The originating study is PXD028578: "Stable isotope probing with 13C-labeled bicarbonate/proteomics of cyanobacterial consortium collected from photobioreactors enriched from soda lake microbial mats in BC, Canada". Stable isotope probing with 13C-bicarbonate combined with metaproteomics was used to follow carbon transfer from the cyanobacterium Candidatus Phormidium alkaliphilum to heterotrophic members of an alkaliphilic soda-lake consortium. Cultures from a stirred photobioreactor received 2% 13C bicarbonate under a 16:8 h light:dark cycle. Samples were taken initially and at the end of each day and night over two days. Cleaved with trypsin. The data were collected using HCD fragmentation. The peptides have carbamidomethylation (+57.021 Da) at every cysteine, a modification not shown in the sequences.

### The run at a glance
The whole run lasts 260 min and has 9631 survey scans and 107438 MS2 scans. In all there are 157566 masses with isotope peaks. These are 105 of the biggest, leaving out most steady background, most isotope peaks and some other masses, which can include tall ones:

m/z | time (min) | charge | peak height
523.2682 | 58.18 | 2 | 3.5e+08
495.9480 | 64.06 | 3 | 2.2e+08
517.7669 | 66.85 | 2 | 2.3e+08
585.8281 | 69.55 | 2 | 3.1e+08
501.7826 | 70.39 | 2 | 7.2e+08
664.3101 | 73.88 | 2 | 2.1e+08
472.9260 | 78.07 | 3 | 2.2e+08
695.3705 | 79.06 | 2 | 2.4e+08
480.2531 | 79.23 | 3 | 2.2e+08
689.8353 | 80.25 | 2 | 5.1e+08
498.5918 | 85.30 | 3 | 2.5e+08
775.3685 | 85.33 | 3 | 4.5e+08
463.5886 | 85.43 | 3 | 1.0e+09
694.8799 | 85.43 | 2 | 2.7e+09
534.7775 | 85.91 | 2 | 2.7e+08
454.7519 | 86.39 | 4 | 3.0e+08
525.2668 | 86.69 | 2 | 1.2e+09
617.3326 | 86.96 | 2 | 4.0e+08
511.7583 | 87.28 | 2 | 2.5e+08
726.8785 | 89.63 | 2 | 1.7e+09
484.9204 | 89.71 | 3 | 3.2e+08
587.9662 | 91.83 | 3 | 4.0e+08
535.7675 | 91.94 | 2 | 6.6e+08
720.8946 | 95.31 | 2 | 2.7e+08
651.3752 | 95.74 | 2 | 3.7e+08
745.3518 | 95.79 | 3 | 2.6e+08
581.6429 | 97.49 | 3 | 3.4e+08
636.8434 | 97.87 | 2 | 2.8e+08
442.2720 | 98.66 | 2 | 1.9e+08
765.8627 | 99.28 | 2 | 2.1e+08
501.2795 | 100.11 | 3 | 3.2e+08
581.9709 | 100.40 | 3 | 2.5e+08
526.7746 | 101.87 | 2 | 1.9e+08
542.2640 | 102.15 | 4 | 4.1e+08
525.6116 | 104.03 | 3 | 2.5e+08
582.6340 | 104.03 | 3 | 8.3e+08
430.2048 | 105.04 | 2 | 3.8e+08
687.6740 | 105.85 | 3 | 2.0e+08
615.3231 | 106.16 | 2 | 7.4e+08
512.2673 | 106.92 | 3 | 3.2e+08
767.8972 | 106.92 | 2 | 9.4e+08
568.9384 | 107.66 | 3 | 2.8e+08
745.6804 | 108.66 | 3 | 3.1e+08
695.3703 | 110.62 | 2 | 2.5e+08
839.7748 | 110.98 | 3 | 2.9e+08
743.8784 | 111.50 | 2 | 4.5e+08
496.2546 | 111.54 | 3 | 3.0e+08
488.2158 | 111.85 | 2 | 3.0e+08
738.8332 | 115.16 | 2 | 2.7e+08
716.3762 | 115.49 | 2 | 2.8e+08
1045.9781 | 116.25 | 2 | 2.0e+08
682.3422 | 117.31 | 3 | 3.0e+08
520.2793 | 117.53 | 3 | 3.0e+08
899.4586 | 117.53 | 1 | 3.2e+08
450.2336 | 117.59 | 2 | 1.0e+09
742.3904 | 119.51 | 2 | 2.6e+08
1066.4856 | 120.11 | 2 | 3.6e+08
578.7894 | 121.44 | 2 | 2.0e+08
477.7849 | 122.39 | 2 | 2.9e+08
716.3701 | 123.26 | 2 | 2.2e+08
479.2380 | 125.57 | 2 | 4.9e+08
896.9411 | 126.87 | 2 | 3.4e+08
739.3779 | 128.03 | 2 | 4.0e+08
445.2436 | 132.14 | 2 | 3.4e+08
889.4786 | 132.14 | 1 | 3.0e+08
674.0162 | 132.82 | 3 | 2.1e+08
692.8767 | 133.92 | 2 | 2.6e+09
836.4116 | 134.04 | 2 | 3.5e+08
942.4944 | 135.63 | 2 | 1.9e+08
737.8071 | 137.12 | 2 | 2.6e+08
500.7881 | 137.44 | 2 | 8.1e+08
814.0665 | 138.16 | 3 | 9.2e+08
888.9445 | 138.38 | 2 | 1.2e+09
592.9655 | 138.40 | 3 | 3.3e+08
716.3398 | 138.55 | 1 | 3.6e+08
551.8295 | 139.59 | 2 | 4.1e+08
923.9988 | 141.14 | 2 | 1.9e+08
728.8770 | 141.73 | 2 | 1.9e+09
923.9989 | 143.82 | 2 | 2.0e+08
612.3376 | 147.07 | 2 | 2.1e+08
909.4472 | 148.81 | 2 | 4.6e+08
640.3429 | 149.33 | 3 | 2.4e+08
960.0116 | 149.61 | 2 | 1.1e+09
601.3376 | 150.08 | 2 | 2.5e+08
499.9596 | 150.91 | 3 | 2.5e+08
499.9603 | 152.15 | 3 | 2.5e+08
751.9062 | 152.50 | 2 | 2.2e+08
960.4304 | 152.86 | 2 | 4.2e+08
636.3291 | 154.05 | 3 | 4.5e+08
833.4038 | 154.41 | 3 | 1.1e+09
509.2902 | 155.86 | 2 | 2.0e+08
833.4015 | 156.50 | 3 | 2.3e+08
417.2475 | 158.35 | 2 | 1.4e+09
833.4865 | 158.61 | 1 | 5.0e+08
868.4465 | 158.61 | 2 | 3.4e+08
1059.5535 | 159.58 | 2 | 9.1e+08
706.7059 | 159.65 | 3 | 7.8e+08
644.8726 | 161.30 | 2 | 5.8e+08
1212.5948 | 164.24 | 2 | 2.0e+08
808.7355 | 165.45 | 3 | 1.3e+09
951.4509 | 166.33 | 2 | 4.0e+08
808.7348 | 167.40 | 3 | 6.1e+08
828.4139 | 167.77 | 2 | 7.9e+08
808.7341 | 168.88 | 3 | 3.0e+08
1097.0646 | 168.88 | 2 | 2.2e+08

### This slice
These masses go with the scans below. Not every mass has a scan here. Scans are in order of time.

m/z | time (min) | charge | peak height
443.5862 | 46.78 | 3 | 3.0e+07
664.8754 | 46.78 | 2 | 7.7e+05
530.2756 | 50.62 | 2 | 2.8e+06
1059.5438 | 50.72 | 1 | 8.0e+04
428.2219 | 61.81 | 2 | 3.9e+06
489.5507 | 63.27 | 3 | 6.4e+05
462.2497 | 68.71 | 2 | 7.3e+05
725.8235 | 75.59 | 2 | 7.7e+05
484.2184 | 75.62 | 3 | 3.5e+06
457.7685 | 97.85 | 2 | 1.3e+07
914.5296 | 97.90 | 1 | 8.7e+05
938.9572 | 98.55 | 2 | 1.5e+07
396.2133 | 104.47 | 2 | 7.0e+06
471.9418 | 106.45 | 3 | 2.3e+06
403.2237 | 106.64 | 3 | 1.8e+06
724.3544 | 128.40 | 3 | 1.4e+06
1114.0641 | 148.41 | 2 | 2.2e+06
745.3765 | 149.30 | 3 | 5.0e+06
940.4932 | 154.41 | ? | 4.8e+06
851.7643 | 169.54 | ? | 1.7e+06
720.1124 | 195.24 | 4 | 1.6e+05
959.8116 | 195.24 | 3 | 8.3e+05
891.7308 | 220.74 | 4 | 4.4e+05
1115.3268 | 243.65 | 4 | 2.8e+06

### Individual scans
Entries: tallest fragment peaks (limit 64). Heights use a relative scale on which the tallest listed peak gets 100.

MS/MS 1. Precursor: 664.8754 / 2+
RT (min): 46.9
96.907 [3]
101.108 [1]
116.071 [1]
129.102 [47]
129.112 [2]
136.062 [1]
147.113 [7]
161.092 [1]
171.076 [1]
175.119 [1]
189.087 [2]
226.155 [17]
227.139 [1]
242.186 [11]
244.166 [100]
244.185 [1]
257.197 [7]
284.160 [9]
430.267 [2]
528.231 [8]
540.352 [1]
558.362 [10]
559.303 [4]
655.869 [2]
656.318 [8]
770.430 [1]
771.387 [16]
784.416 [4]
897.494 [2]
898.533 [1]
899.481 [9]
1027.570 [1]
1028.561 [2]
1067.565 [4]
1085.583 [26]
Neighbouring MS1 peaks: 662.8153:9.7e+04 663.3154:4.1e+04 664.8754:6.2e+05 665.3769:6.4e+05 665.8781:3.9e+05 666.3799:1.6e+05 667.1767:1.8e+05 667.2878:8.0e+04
Interpreted peaks: 147.11 is y_1 +K | 244.17 is y_2 +P | 559.30 is y_5 +LSD | 771.39 is y_7 +PD | 899.48 is y_8 +K | 1027.57 is y_9 +K | 189.09 is b_2 +ST | 430.27 is b_4 +LK | 558.36 is b_5 +K | 770.43 is b_7 +PD | 1085.58 is b_10 +LSD | 129.10 is y_1-H2O | 226.16 is y_2-H2O | 227.14 is y_2-NH3 | 656.32 is y_6-H2O | 171.08 is b_2-H2O | 284.16 is b_3-H2O | 540.35 is b_5-H2O | 1067.57 is b_10-H2O | 161.09 is a_2 | 655.87 is parent-H2O²⁺ | 242.19 is internal LK | 257.20 is internal KK | 528.23 is internal PDLSD | 101.11 is Imm-K
Potential peptides:
1) STLKKPDLSDPK [0.99]

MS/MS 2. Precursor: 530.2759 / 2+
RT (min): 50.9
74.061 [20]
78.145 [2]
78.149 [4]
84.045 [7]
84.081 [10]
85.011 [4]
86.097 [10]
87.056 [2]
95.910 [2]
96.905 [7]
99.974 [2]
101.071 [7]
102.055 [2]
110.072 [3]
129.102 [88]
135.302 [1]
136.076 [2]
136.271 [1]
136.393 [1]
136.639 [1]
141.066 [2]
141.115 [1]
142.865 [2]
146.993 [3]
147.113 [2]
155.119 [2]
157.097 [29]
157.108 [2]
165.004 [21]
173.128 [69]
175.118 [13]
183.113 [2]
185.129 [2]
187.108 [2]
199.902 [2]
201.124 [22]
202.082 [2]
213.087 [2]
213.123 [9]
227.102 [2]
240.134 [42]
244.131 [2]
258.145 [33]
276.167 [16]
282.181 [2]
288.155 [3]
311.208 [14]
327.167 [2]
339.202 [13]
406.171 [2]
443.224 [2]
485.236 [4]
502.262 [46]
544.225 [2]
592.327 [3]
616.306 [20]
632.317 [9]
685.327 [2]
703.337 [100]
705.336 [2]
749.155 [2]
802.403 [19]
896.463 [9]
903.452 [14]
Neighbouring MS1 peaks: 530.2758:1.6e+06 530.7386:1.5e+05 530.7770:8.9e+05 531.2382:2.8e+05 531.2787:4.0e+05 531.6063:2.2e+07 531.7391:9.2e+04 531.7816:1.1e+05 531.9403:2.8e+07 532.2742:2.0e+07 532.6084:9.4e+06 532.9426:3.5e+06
Interpreted peaks: 175.12 is y_1 +R | 276.17 is y_2 +T | 502.26 is y_4 +PE | 616.31 is y_5 +N | 703.34 is y_6 +S | 802.40 is y_7 +V | 903.45 is y_8 +T | 157.10 is b_2 +GV | 258.15 is b_3 +T | 157.11 is y_1-H2O | 485.24 is y_4-NH3 | 685.33 is y_6-H2O | 443.22 is y_8-H2O²⁺ | 240.13 is b_3-H2O | 339.20 is b_4-H2O | 129.10 is a_2 | 173.13 is internal VT-CO | 183.11 is internal VT-H2O | 187.11 is internal VS | 201.12 is internal VT | 202.08 is internal SN | 227.10 is internal PE | 288.16 is internal TVS | 74.06 is Imm-T | 84.05 is Imm-E-H2O | 87.06 is Imm-N | 102.06 is Imm-E
Potential peptides:
1) GVTVSNPETR [0.99]

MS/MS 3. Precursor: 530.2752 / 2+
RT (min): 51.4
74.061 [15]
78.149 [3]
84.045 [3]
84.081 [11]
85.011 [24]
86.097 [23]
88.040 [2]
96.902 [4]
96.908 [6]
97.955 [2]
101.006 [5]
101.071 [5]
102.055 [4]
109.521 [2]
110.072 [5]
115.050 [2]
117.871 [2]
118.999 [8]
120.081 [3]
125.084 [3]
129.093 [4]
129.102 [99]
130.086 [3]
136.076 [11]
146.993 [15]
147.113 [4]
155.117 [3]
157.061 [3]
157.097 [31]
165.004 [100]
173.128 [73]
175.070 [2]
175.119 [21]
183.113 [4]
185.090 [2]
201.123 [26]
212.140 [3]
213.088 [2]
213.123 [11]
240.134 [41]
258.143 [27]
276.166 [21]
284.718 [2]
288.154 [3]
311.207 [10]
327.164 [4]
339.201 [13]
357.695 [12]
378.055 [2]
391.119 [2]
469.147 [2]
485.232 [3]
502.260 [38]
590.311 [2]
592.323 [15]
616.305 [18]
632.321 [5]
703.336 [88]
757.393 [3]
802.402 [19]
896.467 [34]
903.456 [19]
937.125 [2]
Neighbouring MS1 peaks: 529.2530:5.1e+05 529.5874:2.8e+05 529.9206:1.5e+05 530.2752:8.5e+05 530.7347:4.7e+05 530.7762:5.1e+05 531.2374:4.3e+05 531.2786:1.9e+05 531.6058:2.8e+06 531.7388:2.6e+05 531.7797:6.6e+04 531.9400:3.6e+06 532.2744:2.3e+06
The same precursor as scan 2. Shared peaks include scan 2's b_3, y_1, y_2, y_4, y_5, y_6, y_7 and y_8.
Interpreted peaks: 175.12 is y_1 +R | 276.17 is y_2 +T | 502.26 is y_4 +PE | 616.31 is y_5 +N | 703.34 is y_6 +S | 802.40 is y_7 +V | 903.46 is y_8 +T | 157.10 is b_2 +GV | 258.14 is b_3 +T | 485.23 is y_4-NH3 | 240.13 is b_3-H2O | 339.20 is b_4-H2O | 129.10 is a_2 | 173.13 is internal VT-CO | 183.11 is internal VT-H2O | 201.12 is internal VT | 288.15 is internal TVS | 74.06 is Imm-T | 84.05 is Imm-E-H2O | 102.06 is Imm-E
Potential peptides:
1) GVTVSNPETR [0.99]

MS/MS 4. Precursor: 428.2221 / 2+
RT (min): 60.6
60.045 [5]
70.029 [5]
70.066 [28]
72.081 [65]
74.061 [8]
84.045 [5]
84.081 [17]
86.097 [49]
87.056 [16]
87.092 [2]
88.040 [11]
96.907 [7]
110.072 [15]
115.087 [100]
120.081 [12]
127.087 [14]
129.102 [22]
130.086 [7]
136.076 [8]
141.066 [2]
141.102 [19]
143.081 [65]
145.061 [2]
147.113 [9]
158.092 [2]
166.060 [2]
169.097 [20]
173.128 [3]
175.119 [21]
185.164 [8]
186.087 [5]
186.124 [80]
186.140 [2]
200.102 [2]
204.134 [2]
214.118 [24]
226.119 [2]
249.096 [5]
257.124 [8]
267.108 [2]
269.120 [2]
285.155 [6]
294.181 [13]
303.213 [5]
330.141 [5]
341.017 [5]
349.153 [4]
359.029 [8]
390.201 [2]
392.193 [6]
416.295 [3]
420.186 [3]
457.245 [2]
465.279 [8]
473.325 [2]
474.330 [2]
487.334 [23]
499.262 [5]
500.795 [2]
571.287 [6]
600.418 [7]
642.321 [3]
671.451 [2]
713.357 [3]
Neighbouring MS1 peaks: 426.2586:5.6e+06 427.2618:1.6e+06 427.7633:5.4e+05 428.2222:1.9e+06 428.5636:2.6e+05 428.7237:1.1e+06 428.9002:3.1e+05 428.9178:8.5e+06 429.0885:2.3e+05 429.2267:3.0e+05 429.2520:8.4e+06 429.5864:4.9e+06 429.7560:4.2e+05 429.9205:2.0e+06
Interpreted peaks: 147.11 is y_1 +K | 294.18 is y_2 +F | 457.25 is y_3 +Y | 571.29 is y_4 +N | 642.32 is y_5 +A | 713.36 is y_6 +A | 143.08 is b_2 +AA | 214.12 is b_3 +A | 285.16 is b_4 +A | 129.10 is y_1-H2O | 130.09 is y_1-NH3 | 115.09 is a_2 | 186.12 is a_3 | 158.09 is internal AN-CO | 186.09 is internal AN | 257.12 is internal AAN | 349.15 is internal ANY | 420.19 is internal AANY | 84.08 is Imm-K-NH3 | 87.06 is Imm-N | 120.08 is Imm-F | 136.08 is Imm-Y
Potential peptides:
1) AAAANYFK [0.99]

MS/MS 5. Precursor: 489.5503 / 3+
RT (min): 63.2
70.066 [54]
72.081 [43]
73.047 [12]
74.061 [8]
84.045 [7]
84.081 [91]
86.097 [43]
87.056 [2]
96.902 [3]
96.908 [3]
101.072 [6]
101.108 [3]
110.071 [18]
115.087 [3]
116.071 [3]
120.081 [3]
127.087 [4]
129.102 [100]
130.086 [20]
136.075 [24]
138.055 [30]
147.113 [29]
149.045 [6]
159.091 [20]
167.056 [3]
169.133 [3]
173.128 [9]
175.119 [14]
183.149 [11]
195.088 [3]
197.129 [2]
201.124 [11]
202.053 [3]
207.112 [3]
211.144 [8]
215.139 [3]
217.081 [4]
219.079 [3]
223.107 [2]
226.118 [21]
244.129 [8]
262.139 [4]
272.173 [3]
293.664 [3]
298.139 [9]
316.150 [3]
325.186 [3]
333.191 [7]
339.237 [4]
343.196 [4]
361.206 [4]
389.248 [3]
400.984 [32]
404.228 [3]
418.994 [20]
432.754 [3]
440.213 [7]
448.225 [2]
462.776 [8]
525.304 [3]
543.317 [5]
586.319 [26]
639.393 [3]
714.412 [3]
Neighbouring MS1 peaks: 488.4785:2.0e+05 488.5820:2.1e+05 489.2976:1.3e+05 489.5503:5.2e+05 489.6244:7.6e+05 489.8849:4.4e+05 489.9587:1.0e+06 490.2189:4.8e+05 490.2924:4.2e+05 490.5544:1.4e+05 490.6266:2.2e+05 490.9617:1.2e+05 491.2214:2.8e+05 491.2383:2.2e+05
Interpreted peaks: 147.11 is y_1 +K | 74.06 is y_1²⁺ | 333.19 is y_2 +W | 404.23 is y_3 +A | 219.08 is b_2 +AM[+15.9949] | 129.10 is y_1-H2O | 130.09 is y_1-NH3 | 72.08 is Imm-V | 84.08 is Imm-K-NH3 | 101.11 is Imm-K | 110.07 is Imm-H | 136.08 is Imm-Y | 159.09 is Imm-W
Potential peptides:
1) AM[+15.9949]VGHSDDAYAWK [0.90]

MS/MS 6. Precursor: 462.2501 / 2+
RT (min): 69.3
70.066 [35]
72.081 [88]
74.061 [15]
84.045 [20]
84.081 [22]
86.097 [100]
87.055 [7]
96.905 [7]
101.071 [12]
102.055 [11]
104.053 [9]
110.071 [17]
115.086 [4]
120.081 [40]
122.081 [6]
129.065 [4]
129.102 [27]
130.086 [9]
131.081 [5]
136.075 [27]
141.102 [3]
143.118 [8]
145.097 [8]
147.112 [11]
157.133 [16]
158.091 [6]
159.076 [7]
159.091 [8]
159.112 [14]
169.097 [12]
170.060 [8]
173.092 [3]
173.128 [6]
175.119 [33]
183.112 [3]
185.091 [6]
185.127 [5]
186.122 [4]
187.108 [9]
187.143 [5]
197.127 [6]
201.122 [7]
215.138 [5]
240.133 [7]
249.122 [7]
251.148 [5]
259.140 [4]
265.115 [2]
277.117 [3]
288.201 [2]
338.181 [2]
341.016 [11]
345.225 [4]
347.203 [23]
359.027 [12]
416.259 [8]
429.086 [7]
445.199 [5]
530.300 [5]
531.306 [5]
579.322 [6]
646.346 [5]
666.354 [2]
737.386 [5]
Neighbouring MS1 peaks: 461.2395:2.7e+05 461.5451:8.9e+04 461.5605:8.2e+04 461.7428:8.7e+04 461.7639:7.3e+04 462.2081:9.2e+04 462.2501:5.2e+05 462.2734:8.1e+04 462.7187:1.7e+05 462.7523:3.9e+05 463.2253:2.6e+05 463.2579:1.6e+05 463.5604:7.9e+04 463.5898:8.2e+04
Interpreted peaks: 175.12 is y_1 +R | 345.23 is y_3 +LG | 416.26 is y_4 +A | 579.32 is y_5 +Y | 666.35 is y_6 +S | 737.39 is y_7 +A | 187.11 is b_2 +VS | 158.09 is y_1-NH3 | 169.10 is b_2-H2O | 240.13 is b_3-H2O | 159.11 is a_2 | 131.08 is internal SA-CO | 157.13 is internal AL-CO | 159.08 is internal SA | 185.13 is internal AL | 72.08 is Imm-V | 86.10 is Imm-L/I | 136.08 is Imm-Y
Potential peptides:
1) VSASYALGR [0.99]

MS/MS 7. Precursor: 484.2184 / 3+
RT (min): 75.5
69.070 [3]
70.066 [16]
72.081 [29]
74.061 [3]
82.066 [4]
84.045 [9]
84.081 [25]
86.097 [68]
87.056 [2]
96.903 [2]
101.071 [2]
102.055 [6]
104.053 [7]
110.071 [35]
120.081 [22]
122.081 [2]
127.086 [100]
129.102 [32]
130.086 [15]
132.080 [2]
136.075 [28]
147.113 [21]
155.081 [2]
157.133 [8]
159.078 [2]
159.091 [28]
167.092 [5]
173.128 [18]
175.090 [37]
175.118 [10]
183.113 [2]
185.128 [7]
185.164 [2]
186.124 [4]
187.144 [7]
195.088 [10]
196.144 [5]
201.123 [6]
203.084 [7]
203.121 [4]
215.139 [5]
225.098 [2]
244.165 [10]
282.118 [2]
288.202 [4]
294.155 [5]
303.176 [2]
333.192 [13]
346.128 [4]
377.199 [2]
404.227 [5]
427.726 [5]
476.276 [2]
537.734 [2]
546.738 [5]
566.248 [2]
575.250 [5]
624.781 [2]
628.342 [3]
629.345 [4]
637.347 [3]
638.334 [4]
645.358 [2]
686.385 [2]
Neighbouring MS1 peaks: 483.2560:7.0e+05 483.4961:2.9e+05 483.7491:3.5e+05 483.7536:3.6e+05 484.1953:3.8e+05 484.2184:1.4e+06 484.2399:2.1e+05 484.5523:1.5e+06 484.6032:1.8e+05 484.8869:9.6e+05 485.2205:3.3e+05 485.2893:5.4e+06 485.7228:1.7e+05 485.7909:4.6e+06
Relative to scan 5, this peptide measures about 16.00 Da lighter. Shared peaks include that scan's y_1, y_1²⁺, y_2 and y_3. Shifted by that mass: scan 5's b_2 to 203.08.
Interpreted peaks: 147.11 is y_1 +K | 74.06 is y_1²⁺ | 333.19 is y_2 +W | 404.23 is y_3 +A | 638.33 is y_5 +AY | 546.74 is y_9²⁺ | 575.25 is y_10²⁺ +G | 624.78 is y_11²⁺ +V | 203.08 is b_2 +AM | 129.10 is y_1-H2O | 130.09 is y_1-NH3 | 537.73 is y_9-H2O²⁺ | 566.25 is y_10-H2O²⁺ | 175.09 is a_2 | 282.12 is internal GHS | 294.16 is internal VGH | 72.08 is Imm-V | 84.08 is Imm-K-NH3 | 104.05 is Imm-M | 110.07 is Imm-H | 136.08 is Imm-Y | 159.09 is Imm-W
Potential peptides:
1) AMVGHSDDAYAWK [0.99]

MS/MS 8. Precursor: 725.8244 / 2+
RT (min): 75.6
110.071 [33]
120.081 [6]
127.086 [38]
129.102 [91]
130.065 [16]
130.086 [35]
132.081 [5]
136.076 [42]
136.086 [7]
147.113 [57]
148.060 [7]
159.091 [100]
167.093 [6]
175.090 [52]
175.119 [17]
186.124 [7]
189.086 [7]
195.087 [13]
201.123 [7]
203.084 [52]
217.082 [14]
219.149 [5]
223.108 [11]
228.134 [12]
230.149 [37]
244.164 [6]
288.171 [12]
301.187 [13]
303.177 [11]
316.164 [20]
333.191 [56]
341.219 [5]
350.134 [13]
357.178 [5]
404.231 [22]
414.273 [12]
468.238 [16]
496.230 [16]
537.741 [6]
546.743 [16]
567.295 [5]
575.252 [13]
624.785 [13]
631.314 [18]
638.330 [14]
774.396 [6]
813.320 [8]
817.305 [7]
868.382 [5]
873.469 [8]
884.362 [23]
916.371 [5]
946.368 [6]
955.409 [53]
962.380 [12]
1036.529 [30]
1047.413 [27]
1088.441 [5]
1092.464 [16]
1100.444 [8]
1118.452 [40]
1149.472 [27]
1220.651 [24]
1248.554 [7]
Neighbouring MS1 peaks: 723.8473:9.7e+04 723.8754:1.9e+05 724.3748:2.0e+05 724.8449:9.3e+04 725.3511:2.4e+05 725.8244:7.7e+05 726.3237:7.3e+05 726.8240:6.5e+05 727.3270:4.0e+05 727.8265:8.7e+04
The same neutral mass as scan 7, at another charge and at about the same time. Recurring here: that scan's b_2, y_1, y_2, y_3, y_5, y_9²⁺, y_10²⁺ and y_11²⁺.
Interpreted peaks: 147.11 is y_1 +K | 333.19 is y_2 +W | 404.23 is y_3 +A | 567.30 is y_4 +Y | 638.33 is y_5 +A | 868.38 is y_7 +DD | 955.41 is y_8 +S | 1092.46 is y_9 +H | 546.74 is y_9²⁺ | 575.25 is y_10²⁺ +G | 1248.55 is y_11 +V | 624.79 is y_11²⁺ | 203.08 is b_2 +AM | 496.23 is b_5 +VGH | 813.32 is b_8 +SDD | 884.36 is b_9 +A | 1047.41 is b_10 +Y | 1118.45 is b_11 +A | 129.10 is y_1-H2O | 130.09 is y_1-NH3 | 316.16 is y_2-NH3 | 537.74 is y_9-H2O²⁺ | 1100.44 is b_11-H2O | 175.09 is a_2 | 468.24 is a_5 | 167.09 is internal GH-CO | 195.09 is internal GH | 350.13 is internal DAY | 110.07 is Imm-H | 136.08 is Imm-Y | 159.09 is Imm-W
Potential peptides:
1) AMVGHSDDAYAWK [0.99]

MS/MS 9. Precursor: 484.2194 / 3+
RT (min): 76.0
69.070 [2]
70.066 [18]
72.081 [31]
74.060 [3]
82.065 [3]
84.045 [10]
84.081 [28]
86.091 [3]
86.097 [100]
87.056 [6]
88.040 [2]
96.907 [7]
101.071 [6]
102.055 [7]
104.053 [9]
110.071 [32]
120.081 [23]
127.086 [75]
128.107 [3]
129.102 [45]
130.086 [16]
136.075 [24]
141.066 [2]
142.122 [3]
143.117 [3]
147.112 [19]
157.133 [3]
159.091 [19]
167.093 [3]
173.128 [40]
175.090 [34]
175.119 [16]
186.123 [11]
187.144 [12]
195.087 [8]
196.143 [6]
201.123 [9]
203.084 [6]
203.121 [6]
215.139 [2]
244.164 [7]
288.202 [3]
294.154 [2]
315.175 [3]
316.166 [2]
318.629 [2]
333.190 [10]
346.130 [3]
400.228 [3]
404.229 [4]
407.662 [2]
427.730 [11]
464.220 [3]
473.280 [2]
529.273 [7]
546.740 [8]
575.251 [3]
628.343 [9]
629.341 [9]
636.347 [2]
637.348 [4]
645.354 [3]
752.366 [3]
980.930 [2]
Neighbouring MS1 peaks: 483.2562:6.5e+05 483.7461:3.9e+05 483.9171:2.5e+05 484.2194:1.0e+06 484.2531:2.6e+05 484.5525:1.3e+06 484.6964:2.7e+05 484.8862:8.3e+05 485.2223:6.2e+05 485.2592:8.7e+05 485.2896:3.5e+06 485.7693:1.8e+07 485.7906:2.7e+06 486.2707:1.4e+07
The same neutral mass as scan 8, at another charge and at about the same time. Recurring here: scan 8's b_2, y_1, y_2, y_3, y_9²⁺ and y_10²⁺.
Interpreted peaks: 147.11 is y_1 +K | 74.06 is y_1²⁺ | 333.19 is y_2 +W | 404.23 is y_3 +A | 546.74 is y_9²⁺ | 575.25 is y_10²⁺ +G | 203.08 is b_2 +AM | 129.10 is y_1-H2O | 130.09 is y_1-NH3 | 316.17 is y_2-NH3 | 175.09 is a_2 | 294.15 is internal VGH | 72.08 is Imm-V | 84.08 is Imm-K-NH3 | 88.04 is Imm-D | 104.05 is Imm-M | 110.07 is Imm-H | 136.08 is Imm-Y | 159.09 is Imm-W
Potential peptides:
1) AMVGHSDDAYAWK [0.99]

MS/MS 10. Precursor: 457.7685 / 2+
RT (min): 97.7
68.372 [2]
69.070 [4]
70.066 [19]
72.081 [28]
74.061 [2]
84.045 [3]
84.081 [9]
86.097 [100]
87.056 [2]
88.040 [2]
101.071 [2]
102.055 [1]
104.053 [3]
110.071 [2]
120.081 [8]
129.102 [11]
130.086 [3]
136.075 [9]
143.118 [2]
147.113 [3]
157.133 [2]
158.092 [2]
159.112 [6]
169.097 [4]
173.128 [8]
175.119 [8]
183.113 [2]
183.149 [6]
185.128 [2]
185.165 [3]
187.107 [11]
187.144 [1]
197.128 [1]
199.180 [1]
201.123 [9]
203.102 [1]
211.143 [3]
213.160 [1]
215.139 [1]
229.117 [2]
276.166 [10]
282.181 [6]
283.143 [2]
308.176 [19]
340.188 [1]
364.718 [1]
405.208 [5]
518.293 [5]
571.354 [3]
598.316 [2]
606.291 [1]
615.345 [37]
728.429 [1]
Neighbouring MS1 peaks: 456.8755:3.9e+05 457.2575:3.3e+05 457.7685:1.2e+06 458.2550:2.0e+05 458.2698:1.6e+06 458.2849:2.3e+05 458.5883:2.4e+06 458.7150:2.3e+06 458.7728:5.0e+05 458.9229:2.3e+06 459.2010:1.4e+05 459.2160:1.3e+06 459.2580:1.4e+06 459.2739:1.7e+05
Interpreted peaks: 175.12 is y_1 +R | 276.17 is y_2 +T | 405.21 is y_3 +E | 518.29 is y_4 +L | 615.35 is y_5 +P | 308.18 is y_5²⁺ | 728.43 is y_6 +I | 364.72 is y_6²⁺ | 187.11 is b_2 +VS | 158.09 is y_1-NH3 | 598.32 is y_5-NH3 | 169.10 is b_2-H2O | 282.18 is b_3-H2O | 159.11 is a_2 | 173.13 is internal SI-CO | 183.11 is internal SI-H2O | 183.15 is internal IP-CO | 201.12 is internal SI | 211.14 is internal IP | 340.19 is internal PLE | 70.07 is Imm-P | 72.08 is Imm-V | 74.06 is Imm-T | 84.05 is Imm-E-H2O | 86.10 is Imm-L/I | 102.06 is Imm-E
Potential peptides:
1) VSIPLETR [0.99]

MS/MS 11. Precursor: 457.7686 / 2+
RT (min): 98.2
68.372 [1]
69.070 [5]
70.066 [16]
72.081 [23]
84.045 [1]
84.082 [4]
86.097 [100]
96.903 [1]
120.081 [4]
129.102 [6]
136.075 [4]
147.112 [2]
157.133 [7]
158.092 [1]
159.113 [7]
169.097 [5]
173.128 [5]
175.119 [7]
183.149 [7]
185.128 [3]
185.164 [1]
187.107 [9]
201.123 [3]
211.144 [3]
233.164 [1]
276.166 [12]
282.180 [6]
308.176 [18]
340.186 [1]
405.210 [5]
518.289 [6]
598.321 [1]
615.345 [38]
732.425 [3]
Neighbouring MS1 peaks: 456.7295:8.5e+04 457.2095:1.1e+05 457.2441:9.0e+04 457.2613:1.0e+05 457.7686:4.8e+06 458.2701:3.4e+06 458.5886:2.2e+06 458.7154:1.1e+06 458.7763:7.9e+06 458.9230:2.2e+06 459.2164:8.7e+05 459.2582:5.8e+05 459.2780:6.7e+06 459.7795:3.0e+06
Same precursor as scan 10. Shared peaks include scan 10's b_2, y_1, y_2, y_3, y_4, y_5 and y_5²⁺.
Interpreted peaks: 175.12 is y_1 +R | 276.17 is y_2 +T | 405.21 is y_3 +E | 518.29 is y_4 +L | 615.35 is y_5 +P | 308.18 is y_5²⁺ | 187.11 is b_2 +VS | 158.09 is y_1-NH3 | 598.32 is y_5-NH3 | 169.10 is b_2-H2O | 282.18 is b_3-H2O | 159.11 is a_2 | 173.13 is internal SI-CO | 183.15 is internal IP-CO | 201.12 is internal SI | 211.14 is internal IP | 340.19 is internal PLE | 70.07 is Imm-P | 72.08 is Imm-V | 84.05 is Imm-E-H2O | 86.10 is Imm-L/I
Potential peptides:
1) VSIPLETR [0.99]

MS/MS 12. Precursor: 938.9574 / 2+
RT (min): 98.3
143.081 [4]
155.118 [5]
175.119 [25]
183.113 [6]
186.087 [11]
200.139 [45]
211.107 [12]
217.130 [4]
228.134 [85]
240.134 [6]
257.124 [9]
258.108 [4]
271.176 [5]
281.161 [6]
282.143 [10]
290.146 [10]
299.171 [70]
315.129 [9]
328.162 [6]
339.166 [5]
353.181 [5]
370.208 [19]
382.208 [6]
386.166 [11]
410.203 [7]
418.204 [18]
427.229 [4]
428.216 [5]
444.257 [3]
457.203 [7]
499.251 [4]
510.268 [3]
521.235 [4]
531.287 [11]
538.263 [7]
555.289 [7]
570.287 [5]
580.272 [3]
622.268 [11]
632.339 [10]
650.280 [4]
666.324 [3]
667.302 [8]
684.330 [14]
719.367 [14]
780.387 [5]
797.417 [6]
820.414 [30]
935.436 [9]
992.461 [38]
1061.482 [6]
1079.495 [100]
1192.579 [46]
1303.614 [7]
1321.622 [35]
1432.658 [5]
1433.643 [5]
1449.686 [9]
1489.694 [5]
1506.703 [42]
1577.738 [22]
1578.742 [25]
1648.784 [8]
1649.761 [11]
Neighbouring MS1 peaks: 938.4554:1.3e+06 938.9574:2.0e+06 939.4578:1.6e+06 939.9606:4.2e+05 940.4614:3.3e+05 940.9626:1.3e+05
Interpreted peaks: 175.12 is y_1 +R | 290.15 is y_2 +D | 418.20 is y_3 +Q | 531.29 is y_4 +L | 632.34 is y_5 +T | 719.37 is y_6 +S | 820.41 is y_7 +T | 935.44 is y_8 +D | 992.46 is y_9 +G | 1079.50 is y_10 +S | 1192.58 is y_11 +I | 1321.62 is y_12 +E | 1649.76 is y_16 | 228.13 is b_2 +NL | 299.17 is b_3 +A | 370.21 is b_4 +A | 427.23 is b_5 +G | 1061.48 is y_10-H2O | 1303.61 is y_12-H2O | 1432.66 is y_13-H2O | 1433.64 is y_13-NH3 | 211.11 is b_2-NH3 | 281.16 is b_3-H2O | 282.14 is b_3-NH3 | 353.18 is b_4-NH3 | 410.20 is b_5-NH3 | 538.26 is b_6-H2O | 667.30 is b_7-H2O | 780.39 is b_8-H2O | 200.14 is a_2 | 271.18 is a_3 | 143.08 is internal AA | 258.11 is internal AGE
Potential peptides:
1) NLAAGEEISGDTSTLQDR [0.90]

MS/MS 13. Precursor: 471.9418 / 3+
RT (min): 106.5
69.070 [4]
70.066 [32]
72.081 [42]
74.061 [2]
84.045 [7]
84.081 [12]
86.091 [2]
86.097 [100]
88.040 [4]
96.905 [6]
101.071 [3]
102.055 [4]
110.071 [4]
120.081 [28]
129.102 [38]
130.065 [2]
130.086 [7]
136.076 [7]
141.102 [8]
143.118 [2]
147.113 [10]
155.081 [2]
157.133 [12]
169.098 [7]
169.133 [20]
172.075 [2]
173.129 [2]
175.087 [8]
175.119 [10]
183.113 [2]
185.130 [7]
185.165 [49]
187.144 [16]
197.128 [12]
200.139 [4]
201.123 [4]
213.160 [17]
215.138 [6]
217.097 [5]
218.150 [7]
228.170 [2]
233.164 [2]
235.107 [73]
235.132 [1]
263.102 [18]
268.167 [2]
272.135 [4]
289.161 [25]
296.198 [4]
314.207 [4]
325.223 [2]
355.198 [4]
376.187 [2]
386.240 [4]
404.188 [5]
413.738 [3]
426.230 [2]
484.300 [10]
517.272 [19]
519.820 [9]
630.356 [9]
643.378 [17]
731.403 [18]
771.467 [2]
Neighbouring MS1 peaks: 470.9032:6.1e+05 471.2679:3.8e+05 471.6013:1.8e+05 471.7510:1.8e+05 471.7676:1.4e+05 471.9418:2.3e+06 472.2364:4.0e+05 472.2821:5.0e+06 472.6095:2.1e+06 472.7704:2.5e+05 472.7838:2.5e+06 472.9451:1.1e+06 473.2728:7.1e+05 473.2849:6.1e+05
Interpreted peaks: 147.11 is y_1 +K | 74.06 is y_1²⁺ | 218.15 is y_2 +A | 643.38 is y_6 | 771.47 is y_7 +K | 386.24 is y_7²⁺ | 484.30 is y_9²⁺ +PV | 519.82 is y_10²⁺ +A | 263.10 is b_2 +DF | 376.19 is b_3 +I | 129.10 is y_1-H2O | 130.09 is y_1-NH3 | 200.14 is y_2-H2O | 201.12 is y_2-NH3 | 314.21 is y_3-NH3 | 88.04 is a_1 | 235.11 is a_2 | 141.10 is internal AP-CO | 157.13 is internal IA-CO | 169.10 is internal AP | 169.13 is internal PV-CO | 185.13 is internal IA | 187.14 is internal TI-CO | 197.13 is internal PV | 215.14 is internal TI | 228.17 is internal VK | 268.17 is internal APV | 325.22 is internal PVK | 70.07 is Imm-P | 72.08 is Imm-V | 84.08 is Imm-K-NH3 | 86.10 is Imm-L/I | 120.08 is Imm-F
Potential peptides:
1) DFIAPVKPNTIAK [0.99]

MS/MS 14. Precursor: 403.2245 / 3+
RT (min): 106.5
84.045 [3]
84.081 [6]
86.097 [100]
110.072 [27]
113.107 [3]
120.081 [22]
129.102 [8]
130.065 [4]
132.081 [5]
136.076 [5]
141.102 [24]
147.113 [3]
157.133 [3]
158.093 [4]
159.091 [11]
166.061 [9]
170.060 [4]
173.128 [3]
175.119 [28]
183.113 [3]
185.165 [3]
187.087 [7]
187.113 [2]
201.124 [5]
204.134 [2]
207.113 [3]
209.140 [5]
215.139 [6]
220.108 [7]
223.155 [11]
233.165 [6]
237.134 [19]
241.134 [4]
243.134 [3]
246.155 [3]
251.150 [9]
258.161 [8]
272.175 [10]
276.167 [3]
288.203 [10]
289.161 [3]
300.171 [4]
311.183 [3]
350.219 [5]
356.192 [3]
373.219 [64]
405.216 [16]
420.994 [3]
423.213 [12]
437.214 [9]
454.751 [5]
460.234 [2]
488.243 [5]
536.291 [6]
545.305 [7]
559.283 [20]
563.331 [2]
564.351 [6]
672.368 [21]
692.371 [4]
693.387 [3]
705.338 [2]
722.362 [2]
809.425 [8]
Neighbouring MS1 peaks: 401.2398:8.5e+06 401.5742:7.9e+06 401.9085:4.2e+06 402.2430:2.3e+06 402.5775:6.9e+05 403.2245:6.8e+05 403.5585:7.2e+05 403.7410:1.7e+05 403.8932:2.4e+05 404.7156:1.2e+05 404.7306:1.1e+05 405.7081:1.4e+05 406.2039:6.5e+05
Interpreted peaks: 175.12 is y_1 +R | 276.17 is y_2 +T | 373.22 is y_3 +P | 187.11 is y_3²⁺ | 488.24 is y_4 +D | 559.28 is y_5 +A | 672.37 is y_6 +I | 809.43 is y_7 +H | 405.22 is y_7²⁺ | 454.75 is y_8²⁺ +V | 300.17 is b_2 +LW | 158.09 is y_1-NH3 | 356.19 is y_3-NH3 | 272.18 is a_2 | 209.14 is internal VH-CO | 223.16 is internal HI-CO | 237.13 is internal VH | 251.15 is internal HI | 350.22 is internal VHI | 423.21 is internal WVH | 437.21 is internal HIAD | 86.10 is Imm-L/I | 110.07 is Imm-H | 159.09 is Imm-W
Potential peptides:
1) LWVHIADPTR [0.99]

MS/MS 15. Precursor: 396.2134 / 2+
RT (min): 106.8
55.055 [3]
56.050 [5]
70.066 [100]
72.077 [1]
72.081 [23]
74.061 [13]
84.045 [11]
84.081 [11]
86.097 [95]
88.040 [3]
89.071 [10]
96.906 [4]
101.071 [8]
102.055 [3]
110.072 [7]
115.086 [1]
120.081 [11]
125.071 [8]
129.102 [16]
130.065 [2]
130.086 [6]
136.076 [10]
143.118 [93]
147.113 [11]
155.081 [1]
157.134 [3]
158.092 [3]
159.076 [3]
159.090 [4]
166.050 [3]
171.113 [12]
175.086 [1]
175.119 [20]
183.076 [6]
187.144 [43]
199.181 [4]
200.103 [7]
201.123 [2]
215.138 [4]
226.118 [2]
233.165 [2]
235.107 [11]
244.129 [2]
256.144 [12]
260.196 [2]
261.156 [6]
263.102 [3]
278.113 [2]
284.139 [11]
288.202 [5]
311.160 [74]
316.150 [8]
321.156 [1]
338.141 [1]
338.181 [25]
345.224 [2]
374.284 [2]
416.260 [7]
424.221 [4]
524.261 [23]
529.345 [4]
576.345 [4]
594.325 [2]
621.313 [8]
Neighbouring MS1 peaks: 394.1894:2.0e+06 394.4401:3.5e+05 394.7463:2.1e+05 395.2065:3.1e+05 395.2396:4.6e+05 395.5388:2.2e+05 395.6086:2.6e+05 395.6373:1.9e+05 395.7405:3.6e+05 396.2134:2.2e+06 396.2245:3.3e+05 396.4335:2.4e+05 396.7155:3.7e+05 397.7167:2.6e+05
Interpreted peaks: no assignments
Potential peptides: unidentified

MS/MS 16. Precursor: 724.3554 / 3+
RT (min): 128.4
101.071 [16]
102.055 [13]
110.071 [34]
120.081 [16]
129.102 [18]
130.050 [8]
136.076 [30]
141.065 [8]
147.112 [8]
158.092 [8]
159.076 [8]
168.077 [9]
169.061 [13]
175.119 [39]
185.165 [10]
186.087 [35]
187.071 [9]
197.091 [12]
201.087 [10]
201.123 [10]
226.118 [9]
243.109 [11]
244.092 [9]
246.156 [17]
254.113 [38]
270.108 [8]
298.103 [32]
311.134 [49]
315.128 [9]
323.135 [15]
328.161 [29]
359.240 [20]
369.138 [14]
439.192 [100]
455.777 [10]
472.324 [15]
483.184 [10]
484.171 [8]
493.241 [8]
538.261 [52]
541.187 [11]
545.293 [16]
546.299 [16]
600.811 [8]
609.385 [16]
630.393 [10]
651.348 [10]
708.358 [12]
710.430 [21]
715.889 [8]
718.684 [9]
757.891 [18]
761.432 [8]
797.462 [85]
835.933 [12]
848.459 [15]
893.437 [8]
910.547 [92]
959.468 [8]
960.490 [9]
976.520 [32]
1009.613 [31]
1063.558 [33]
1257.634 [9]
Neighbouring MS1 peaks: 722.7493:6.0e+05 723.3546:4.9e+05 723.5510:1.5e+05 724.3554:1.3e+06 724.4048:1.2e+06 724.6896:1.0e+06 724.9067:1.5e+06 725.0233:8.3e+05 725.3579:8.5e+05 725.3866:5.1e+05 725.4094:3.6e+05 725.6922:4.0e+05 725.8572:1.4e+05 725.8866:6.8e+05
Interpreted peaks: 175.12 is y_1 +R | 472.32 is y_4 +ALL | 630.39 is y_6 +AS | 761.43 is y_7 +M | 848.46 is y_8 +S | 976.52 is y_10 +GA | 1063.56 is y_11 +S | 600.81 is y_12²⁺ +H | 1257.63 is y_13 +G | 708.36 is y_15²⁺ +SA | 757.89 is y_16²⁺ +V | 835.93 is y_18²⁺ +GV | 893.44 is y_19²⁺ +D | 186.09 is b_2 +QG | 315.13 is b_3 +E | 168.08 is b_2-H2O | 169.06 is b_2-NH3 | 298.10 is b_3-NH3 | 369.14 is b_4-NH3 | 483.18 is b_5-H2O | 484.17 is b_5-NH3 | 541.19 is b_6-NH3 | 101.07 is a_1 | 158.09 is a_2 | 718.68 is parent-NH3³⁺ | 244.09 is internal ADG | 102.06 is Imm-E | 110.07 is Imm-H
Potential peptides:
1) QGEADGVVSAGHSGASMASALLR [0.99]

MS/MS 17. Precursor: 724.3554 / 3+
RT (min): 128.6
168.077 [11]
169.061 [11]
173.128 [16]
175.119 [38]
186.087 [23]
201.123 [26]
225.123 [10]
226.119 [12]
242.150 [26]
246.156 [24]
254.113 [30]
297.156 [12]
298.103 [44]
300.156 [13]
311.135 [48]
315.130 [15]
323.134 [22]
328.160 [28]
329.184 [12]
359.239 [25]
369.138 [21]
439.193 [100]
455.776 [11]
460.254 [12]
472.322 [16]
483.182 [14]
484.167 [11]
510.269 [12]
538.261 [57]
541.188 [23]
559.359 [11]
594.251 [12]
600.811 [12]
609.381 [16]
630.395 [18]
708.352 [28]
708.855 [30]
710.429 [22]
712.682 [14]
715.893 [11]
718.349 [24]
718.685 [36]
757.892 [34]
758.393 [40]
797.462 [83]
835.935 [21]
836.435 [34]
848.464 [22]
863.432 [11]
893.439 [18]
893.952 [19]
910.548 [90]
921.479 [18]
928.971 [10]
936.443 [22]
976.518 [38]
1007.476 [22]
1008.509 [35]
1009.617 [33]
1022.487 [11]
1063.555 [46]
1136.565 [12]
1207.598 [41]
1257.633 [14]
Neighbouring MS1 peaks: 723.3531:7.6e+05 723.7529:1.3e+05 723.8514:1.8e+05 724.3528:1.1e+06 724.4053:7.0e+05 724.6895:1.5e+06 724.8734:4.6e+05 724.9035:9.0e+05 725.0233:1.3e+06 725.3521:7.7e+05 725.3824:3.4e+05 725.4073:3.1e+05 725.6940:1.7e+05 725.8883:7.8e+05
Same precursor as scan 16 and at about the same time. The peaks in common include that scan's y_10, y_11, y_12²⁺, y_13, y_15²⁺, y_16²⁺, y_18²⁺ and y_19²⁺.
Interpreted peaks: 175.12 is y_1 +R | 472.32 is y_4 +ALL | 559.36 is y_5 +S | 630.40 is y_6 +A | 848.46 is y_8 +SM | 460.25 is y_9²⁺ +A | 976.52 is y_10 +G | 1063.56 is y_11 +S | 600.81 is y_12²⁺ +H | 1257.63 is y_13 +G | 708.35 is y_15²⁺ +SA | 757.89 is y_16²⁺ +V | 835.94 is y_18²⁺ +GV | 893.44 is y_19²⁺ +D | 928.97 is y_20²⁺ +A | 186.09 is b_2 +QG | 315.13 is b_3 +E | 168.08 is b_2-H2O | 169.06 is b_2-NH3 | 298.10 is b_3-NH3 | 369.14 is b_4-NH3 | 483.18 is b_5-H2O | 484.17 is b_5-NH3 | 541.19 is b_6-NH3 | 718.35 is parent-H2O³⁺ | 718.69 is parent-NH3³⁺ | 708.86 is y_15²⁺ iso1 | 758.39 is y_16²⁺ iso1 | 836.44 is y_18²⁺ iso1
Potential peptides:
1) QGEADGVVSAGHSGASMASALLR [0.99]

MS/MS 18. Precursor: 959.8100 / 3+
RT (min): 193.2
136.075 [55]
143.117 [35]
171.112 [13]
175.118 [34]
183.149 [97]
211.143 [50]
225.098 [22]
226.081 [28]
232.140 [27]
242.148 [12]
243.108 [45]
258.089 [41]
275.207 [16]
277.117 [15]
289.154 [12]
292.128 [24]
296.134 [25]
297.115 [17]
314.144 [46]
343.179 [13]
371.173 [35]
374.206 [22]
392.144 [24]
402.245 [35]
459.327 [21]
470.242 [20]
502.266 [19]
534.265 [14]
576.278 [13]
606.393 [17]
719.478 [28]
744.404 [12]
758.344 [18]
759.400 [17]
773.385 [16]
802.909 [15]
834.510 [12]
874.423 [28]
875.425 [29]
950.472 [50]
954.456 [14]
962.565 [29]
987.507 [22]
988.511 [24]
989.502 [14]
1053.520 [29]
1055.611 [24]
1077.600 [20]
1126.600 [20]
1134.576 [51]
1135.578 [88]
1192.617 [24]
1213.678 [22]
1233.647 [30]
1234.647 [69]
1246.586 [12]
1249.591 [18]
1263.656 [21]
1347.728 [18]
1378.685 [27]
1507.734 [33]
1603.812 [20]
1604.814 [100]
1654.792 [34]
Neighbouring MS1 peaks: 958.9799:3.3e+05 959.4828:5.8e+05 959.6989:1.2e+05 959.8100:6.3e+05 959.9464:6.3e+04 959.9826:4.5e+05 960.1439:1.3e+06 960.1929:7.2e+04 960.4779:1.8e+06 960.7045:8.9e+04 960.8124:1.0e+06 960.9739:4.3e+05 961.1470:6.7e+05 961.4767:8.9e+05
Interpreted peaks: 275.21 is y_2 +KK | 459.33 is y_4 +AL | 606.39 is y_5 +F | 719.48 is y_6 +L | 834.51 is y_7 +D | 962.57 is y_9 +GA | 1077.60 is y_10 +D | 1192.62 is y_11 +D | 1263.66 is y_12 +A | 1378.69 is y_13 +D | 1507.73 is y_14 +E | 1654.79 is y_15 +F | 171.11 is b_2 +AV | 143.12 is a_2 | 374.21 is internal PIY | 392.14 is internal FED | 502.27 is internal PIYQ | 136.08 is Imm-Y
Potential peptides:
1) AVPIYQTTSYVFEDADDGADLFALKK [0.99]
Apparently also in the isolation window: QNAPCIVFIDEIDAVGR (2+), giving 175.12 is y_1 | 232.14 is y_2 | 243.11 is b_2 | 314.14 is b_3 | 402.25 is y_4 | 759.40 is y_7 | 874.42 is y_8 | 987.51 is y_9 | 1134.58 is y_10 | 1233.65 is y_11 | 1603.81 is y_14

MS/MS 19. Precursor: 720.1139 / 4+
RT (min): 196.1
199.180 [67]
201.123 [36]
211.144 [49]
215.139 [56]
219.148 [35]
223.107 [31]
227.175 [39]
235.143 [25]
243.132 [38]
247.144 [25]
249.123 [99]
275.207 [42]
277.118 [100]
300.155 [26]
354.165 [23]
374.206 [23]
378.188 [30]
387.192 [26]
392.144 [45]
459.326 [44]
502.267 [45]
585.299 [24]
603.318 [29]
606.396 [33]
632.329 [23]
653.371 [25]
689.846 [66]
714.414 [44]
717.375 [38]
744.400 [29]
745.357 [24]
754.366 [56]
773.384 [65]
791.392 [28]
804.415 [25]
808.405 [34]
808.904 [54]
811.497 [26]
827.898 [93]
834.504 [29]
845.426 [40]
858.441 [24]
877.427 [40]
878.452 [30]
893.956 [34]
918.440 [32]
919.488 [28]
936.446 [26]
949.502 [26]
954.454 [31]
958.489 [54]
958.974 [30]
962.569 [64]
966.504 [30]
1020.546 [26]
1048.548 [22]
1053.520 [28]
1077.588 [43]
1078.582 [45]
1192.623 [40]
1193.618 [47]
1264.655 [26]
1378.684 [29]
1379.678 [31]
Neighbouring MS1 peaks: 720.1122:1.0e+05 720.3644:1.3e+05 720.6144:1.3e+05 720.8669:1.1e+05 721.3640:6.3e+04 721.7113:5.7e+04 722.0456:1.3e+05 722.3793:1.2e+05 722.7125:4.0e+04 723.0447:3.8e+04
Same neutral mass as scan 18, in a different charge state, but 3 min later. Recurring here: that scan's y_2, y_4, y_5, y_7, y_9, y_10, y_11 and y_13.
Interpreted peaks: 275.21 is y_2 +KK | 459.33 is y_4 +AL | 606.40 is y_5 +F | 834.50 is y_7 +DL | 962.57 is y_9 +GA | 1077.59 is y_10 +D | 1192.62 is y_11 +D | 632.33 is y_12²⁺ +A | 1378.68 is y_13 +D | 689.85 is y_13²⁺ | 754.37 is y_14²⁺ +E | 827.90 is y_15²⁺ +F | 877.43 is y_16²⁺ +V | 585.30 is y_16³⁺ | 958.97 is y_17²⁺ +Y | 745.36 is y_14-H2O²⁺ | 300.16 is internal ADL | 374.21 is internal PIY | 392.14 is internal FED | 502.27 is internal PIYQ | 1193.62 is y_11 iso1 | 1379.68 is y_13 iso1
Potential peptides:
1) AVPIYQTTSYVFEDADDGADLFALKK [0.99]

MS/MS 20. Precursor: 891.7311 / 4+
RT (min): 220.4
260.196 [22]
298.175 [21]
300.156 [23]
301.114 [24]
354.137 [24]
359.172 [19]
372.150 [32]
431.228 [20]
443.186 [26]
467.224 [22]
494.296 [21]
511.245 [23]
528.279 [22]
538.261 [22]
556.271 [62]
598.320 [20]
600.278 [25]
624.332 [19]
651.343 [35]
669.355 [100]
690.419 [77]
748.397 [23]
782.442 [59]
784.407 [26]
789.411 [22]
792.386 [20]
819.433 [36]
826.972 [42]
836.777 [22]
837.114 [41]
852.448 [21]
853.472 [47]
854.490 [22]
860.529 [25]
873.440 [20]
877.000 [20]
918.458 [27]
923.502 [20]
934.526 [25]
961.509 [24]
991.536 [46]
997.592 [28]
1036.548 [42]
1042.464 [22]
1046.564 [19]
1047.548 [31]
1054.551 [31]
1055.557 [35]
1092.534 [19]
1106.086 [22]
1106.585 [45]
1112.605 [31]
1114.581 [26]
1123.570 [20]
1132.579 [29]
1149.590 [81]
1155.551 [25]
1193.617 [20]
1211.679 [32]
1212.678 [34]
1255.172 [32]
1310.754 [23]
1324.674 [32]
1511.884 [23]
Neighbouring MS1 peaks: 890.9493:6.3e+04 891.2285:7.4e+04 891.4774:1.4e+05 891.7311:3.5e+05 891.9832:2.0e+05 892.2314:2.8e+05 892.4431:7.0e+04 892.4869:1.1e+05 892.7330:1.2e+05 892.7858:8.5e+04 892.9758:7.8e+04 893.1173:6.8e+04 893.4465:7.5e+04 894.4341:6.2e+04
Interpreted peaks: 260.20 is y_2 +IK | 494.30 is y_4 +YA | 690.42 is y_6 +PV | 860.53 is y_8 +GI | 997.59 is y_9 +H | 1112.61 is y_10 +D | 1211.68 is y_11 +V | 1310.75 is y_12 +V | 826.97 is y_16²⁺ | 991.54 is y_19²⁺ +DDV | 1055.56 is y_20²⁺ +Q | 1106.09 is y_21²⁺ +T | 1149.59 is y_22²⁺ +S | 836.78 is y_24³⁺ +PL | 372.15 is b_5 | 443.19 is b_6 +A | 556.27 is b_7 +L | 669.36 is b_8 +L | 782.44 is b_9 +I | 853.47 is b_10 +A | 1054.55 is b_12 +SN | 1046.56 is y_20-H2O²⁺ | 354.14 is b_5-H2O | 538.26 is b_7-H2O | 651.34 is b_8-H2O | 1036.55 is b_12-H2O | 528.28 is a_7 | 298.18 is internal PLS | 300.16 is internal DAL | 301.11 is internal GGAD | 431.23 is internal PVYA | 837.11 is y_24³⁺ iso1 | 1106.59 is y_21²⁺ iso1 | 1212.68 is y_11 iso1
Potential peptides:
1) AGGADALLIASNPLSTQDDVAASLVVDHGIPVYAIK picked at isotope +2 [0.98]

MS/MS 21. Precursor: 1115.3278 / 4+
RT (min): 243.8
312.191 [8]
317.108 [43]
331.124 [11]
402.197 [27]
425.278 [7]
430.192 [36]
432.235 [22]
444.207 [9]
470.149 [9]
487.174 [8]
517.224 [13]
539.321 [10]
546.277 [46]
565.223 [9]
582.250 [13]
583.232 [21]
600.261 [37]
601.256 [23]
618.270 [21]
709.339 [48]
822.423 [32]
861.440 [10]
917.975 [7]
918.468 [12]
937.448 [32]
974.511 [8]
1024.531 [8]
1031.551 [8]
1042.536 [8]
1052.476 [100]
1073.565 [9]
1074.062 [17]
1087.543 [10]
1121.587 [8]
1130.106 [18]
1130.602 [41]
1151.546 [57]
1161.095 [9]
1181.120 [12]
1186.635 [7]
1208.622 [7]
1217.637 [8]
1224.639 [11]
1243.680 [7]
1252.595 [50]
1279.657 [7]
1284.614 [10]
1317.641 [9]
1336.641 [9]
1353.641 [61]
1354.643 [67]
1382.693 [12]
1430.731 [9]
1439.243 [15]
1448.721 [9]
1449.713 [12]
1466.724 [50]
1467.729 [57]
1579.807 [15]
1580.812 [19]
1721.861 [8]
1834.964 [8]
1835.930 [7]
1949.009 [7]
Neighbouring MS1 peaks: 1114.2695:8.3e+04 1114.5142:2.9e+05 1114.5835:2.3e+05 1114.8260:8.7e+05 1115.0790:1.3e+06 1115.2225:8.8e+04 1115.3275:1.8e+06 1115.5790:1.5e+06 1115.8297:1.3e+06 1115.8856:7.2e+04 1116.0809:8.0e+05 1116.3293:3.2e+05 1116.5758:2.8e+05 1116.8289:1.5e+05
Interpreted peaks: 1217.64 is y_10 | 1042.54 is b_28³⁺ | 1087.54 is y_9-NH3 | 1224.64 is b_21-NH3²⁺
Potential peptides:
1) SRNLQHEVWGDRINTLLPVVHADNSDSANLDNVM[+15.9949]ELLVR picked at isotope +2 [0.35]
2) SRN[+0.9840]LQHEVWGDRINTLLPVVHADNSDSANLDNVM[+15.9949]ELLVR picked at isotope +1 [0.05]
The extra dalton could be deamidation or an isotope peak.

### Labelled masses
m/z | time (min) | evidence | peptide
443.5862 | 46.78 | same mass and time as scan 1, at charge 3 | STLKKPDLSDPK
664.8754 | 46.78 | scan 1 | STLKKPDLSDPK
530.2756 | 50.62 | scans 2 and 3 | GVTVSNPETR
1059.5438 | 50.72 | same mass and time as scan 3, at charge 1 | GVTVSNPETR
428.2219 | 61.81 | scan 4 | AAAANYFK
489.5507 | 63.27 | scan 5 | AM[+15.9949]VGHSDDAYAWK
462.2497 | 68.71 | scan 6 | VSASYALGR
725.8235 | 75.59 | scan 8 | AMVGHSDDAYAWK
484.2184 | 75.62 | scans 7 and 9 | AMVGHSDDAYAWK
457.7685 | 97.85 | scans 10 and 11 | VSIPLETR
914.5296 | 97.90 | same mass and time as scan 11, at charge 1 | VSIPLETR
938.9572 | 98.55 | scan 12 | NLAAGEEISGDTSTLQDR
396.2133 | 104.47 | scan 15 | unlabelled
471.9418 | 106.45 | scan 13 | DFIAPVKPNTIAK
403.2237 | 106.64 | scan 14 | LWVHIADPTR
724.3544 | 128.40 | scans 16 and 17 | QGEADGVVSAGHSGASMASALLR
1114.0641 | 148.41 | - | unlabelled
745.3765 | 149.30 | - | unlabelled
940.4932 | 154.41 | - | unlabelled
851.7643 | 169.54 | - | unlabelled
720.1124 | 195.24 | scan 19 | AVPIYQTTSYVFEDADDGADLFALKK
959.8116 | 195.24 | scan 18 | AVPIYQTTSYVFEDADDGADLFALKK
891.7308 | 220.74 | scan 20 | AGGADALLIASNPLSTQDDVAASLVVDHGIPVYAIK picked at isotope +2
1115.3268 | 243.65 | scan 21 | SRNLQHEVWGDRINTLLPVVHADNSDSANLDNVM[+15.9949]ELLVR picked at isotope +2 (only a guess)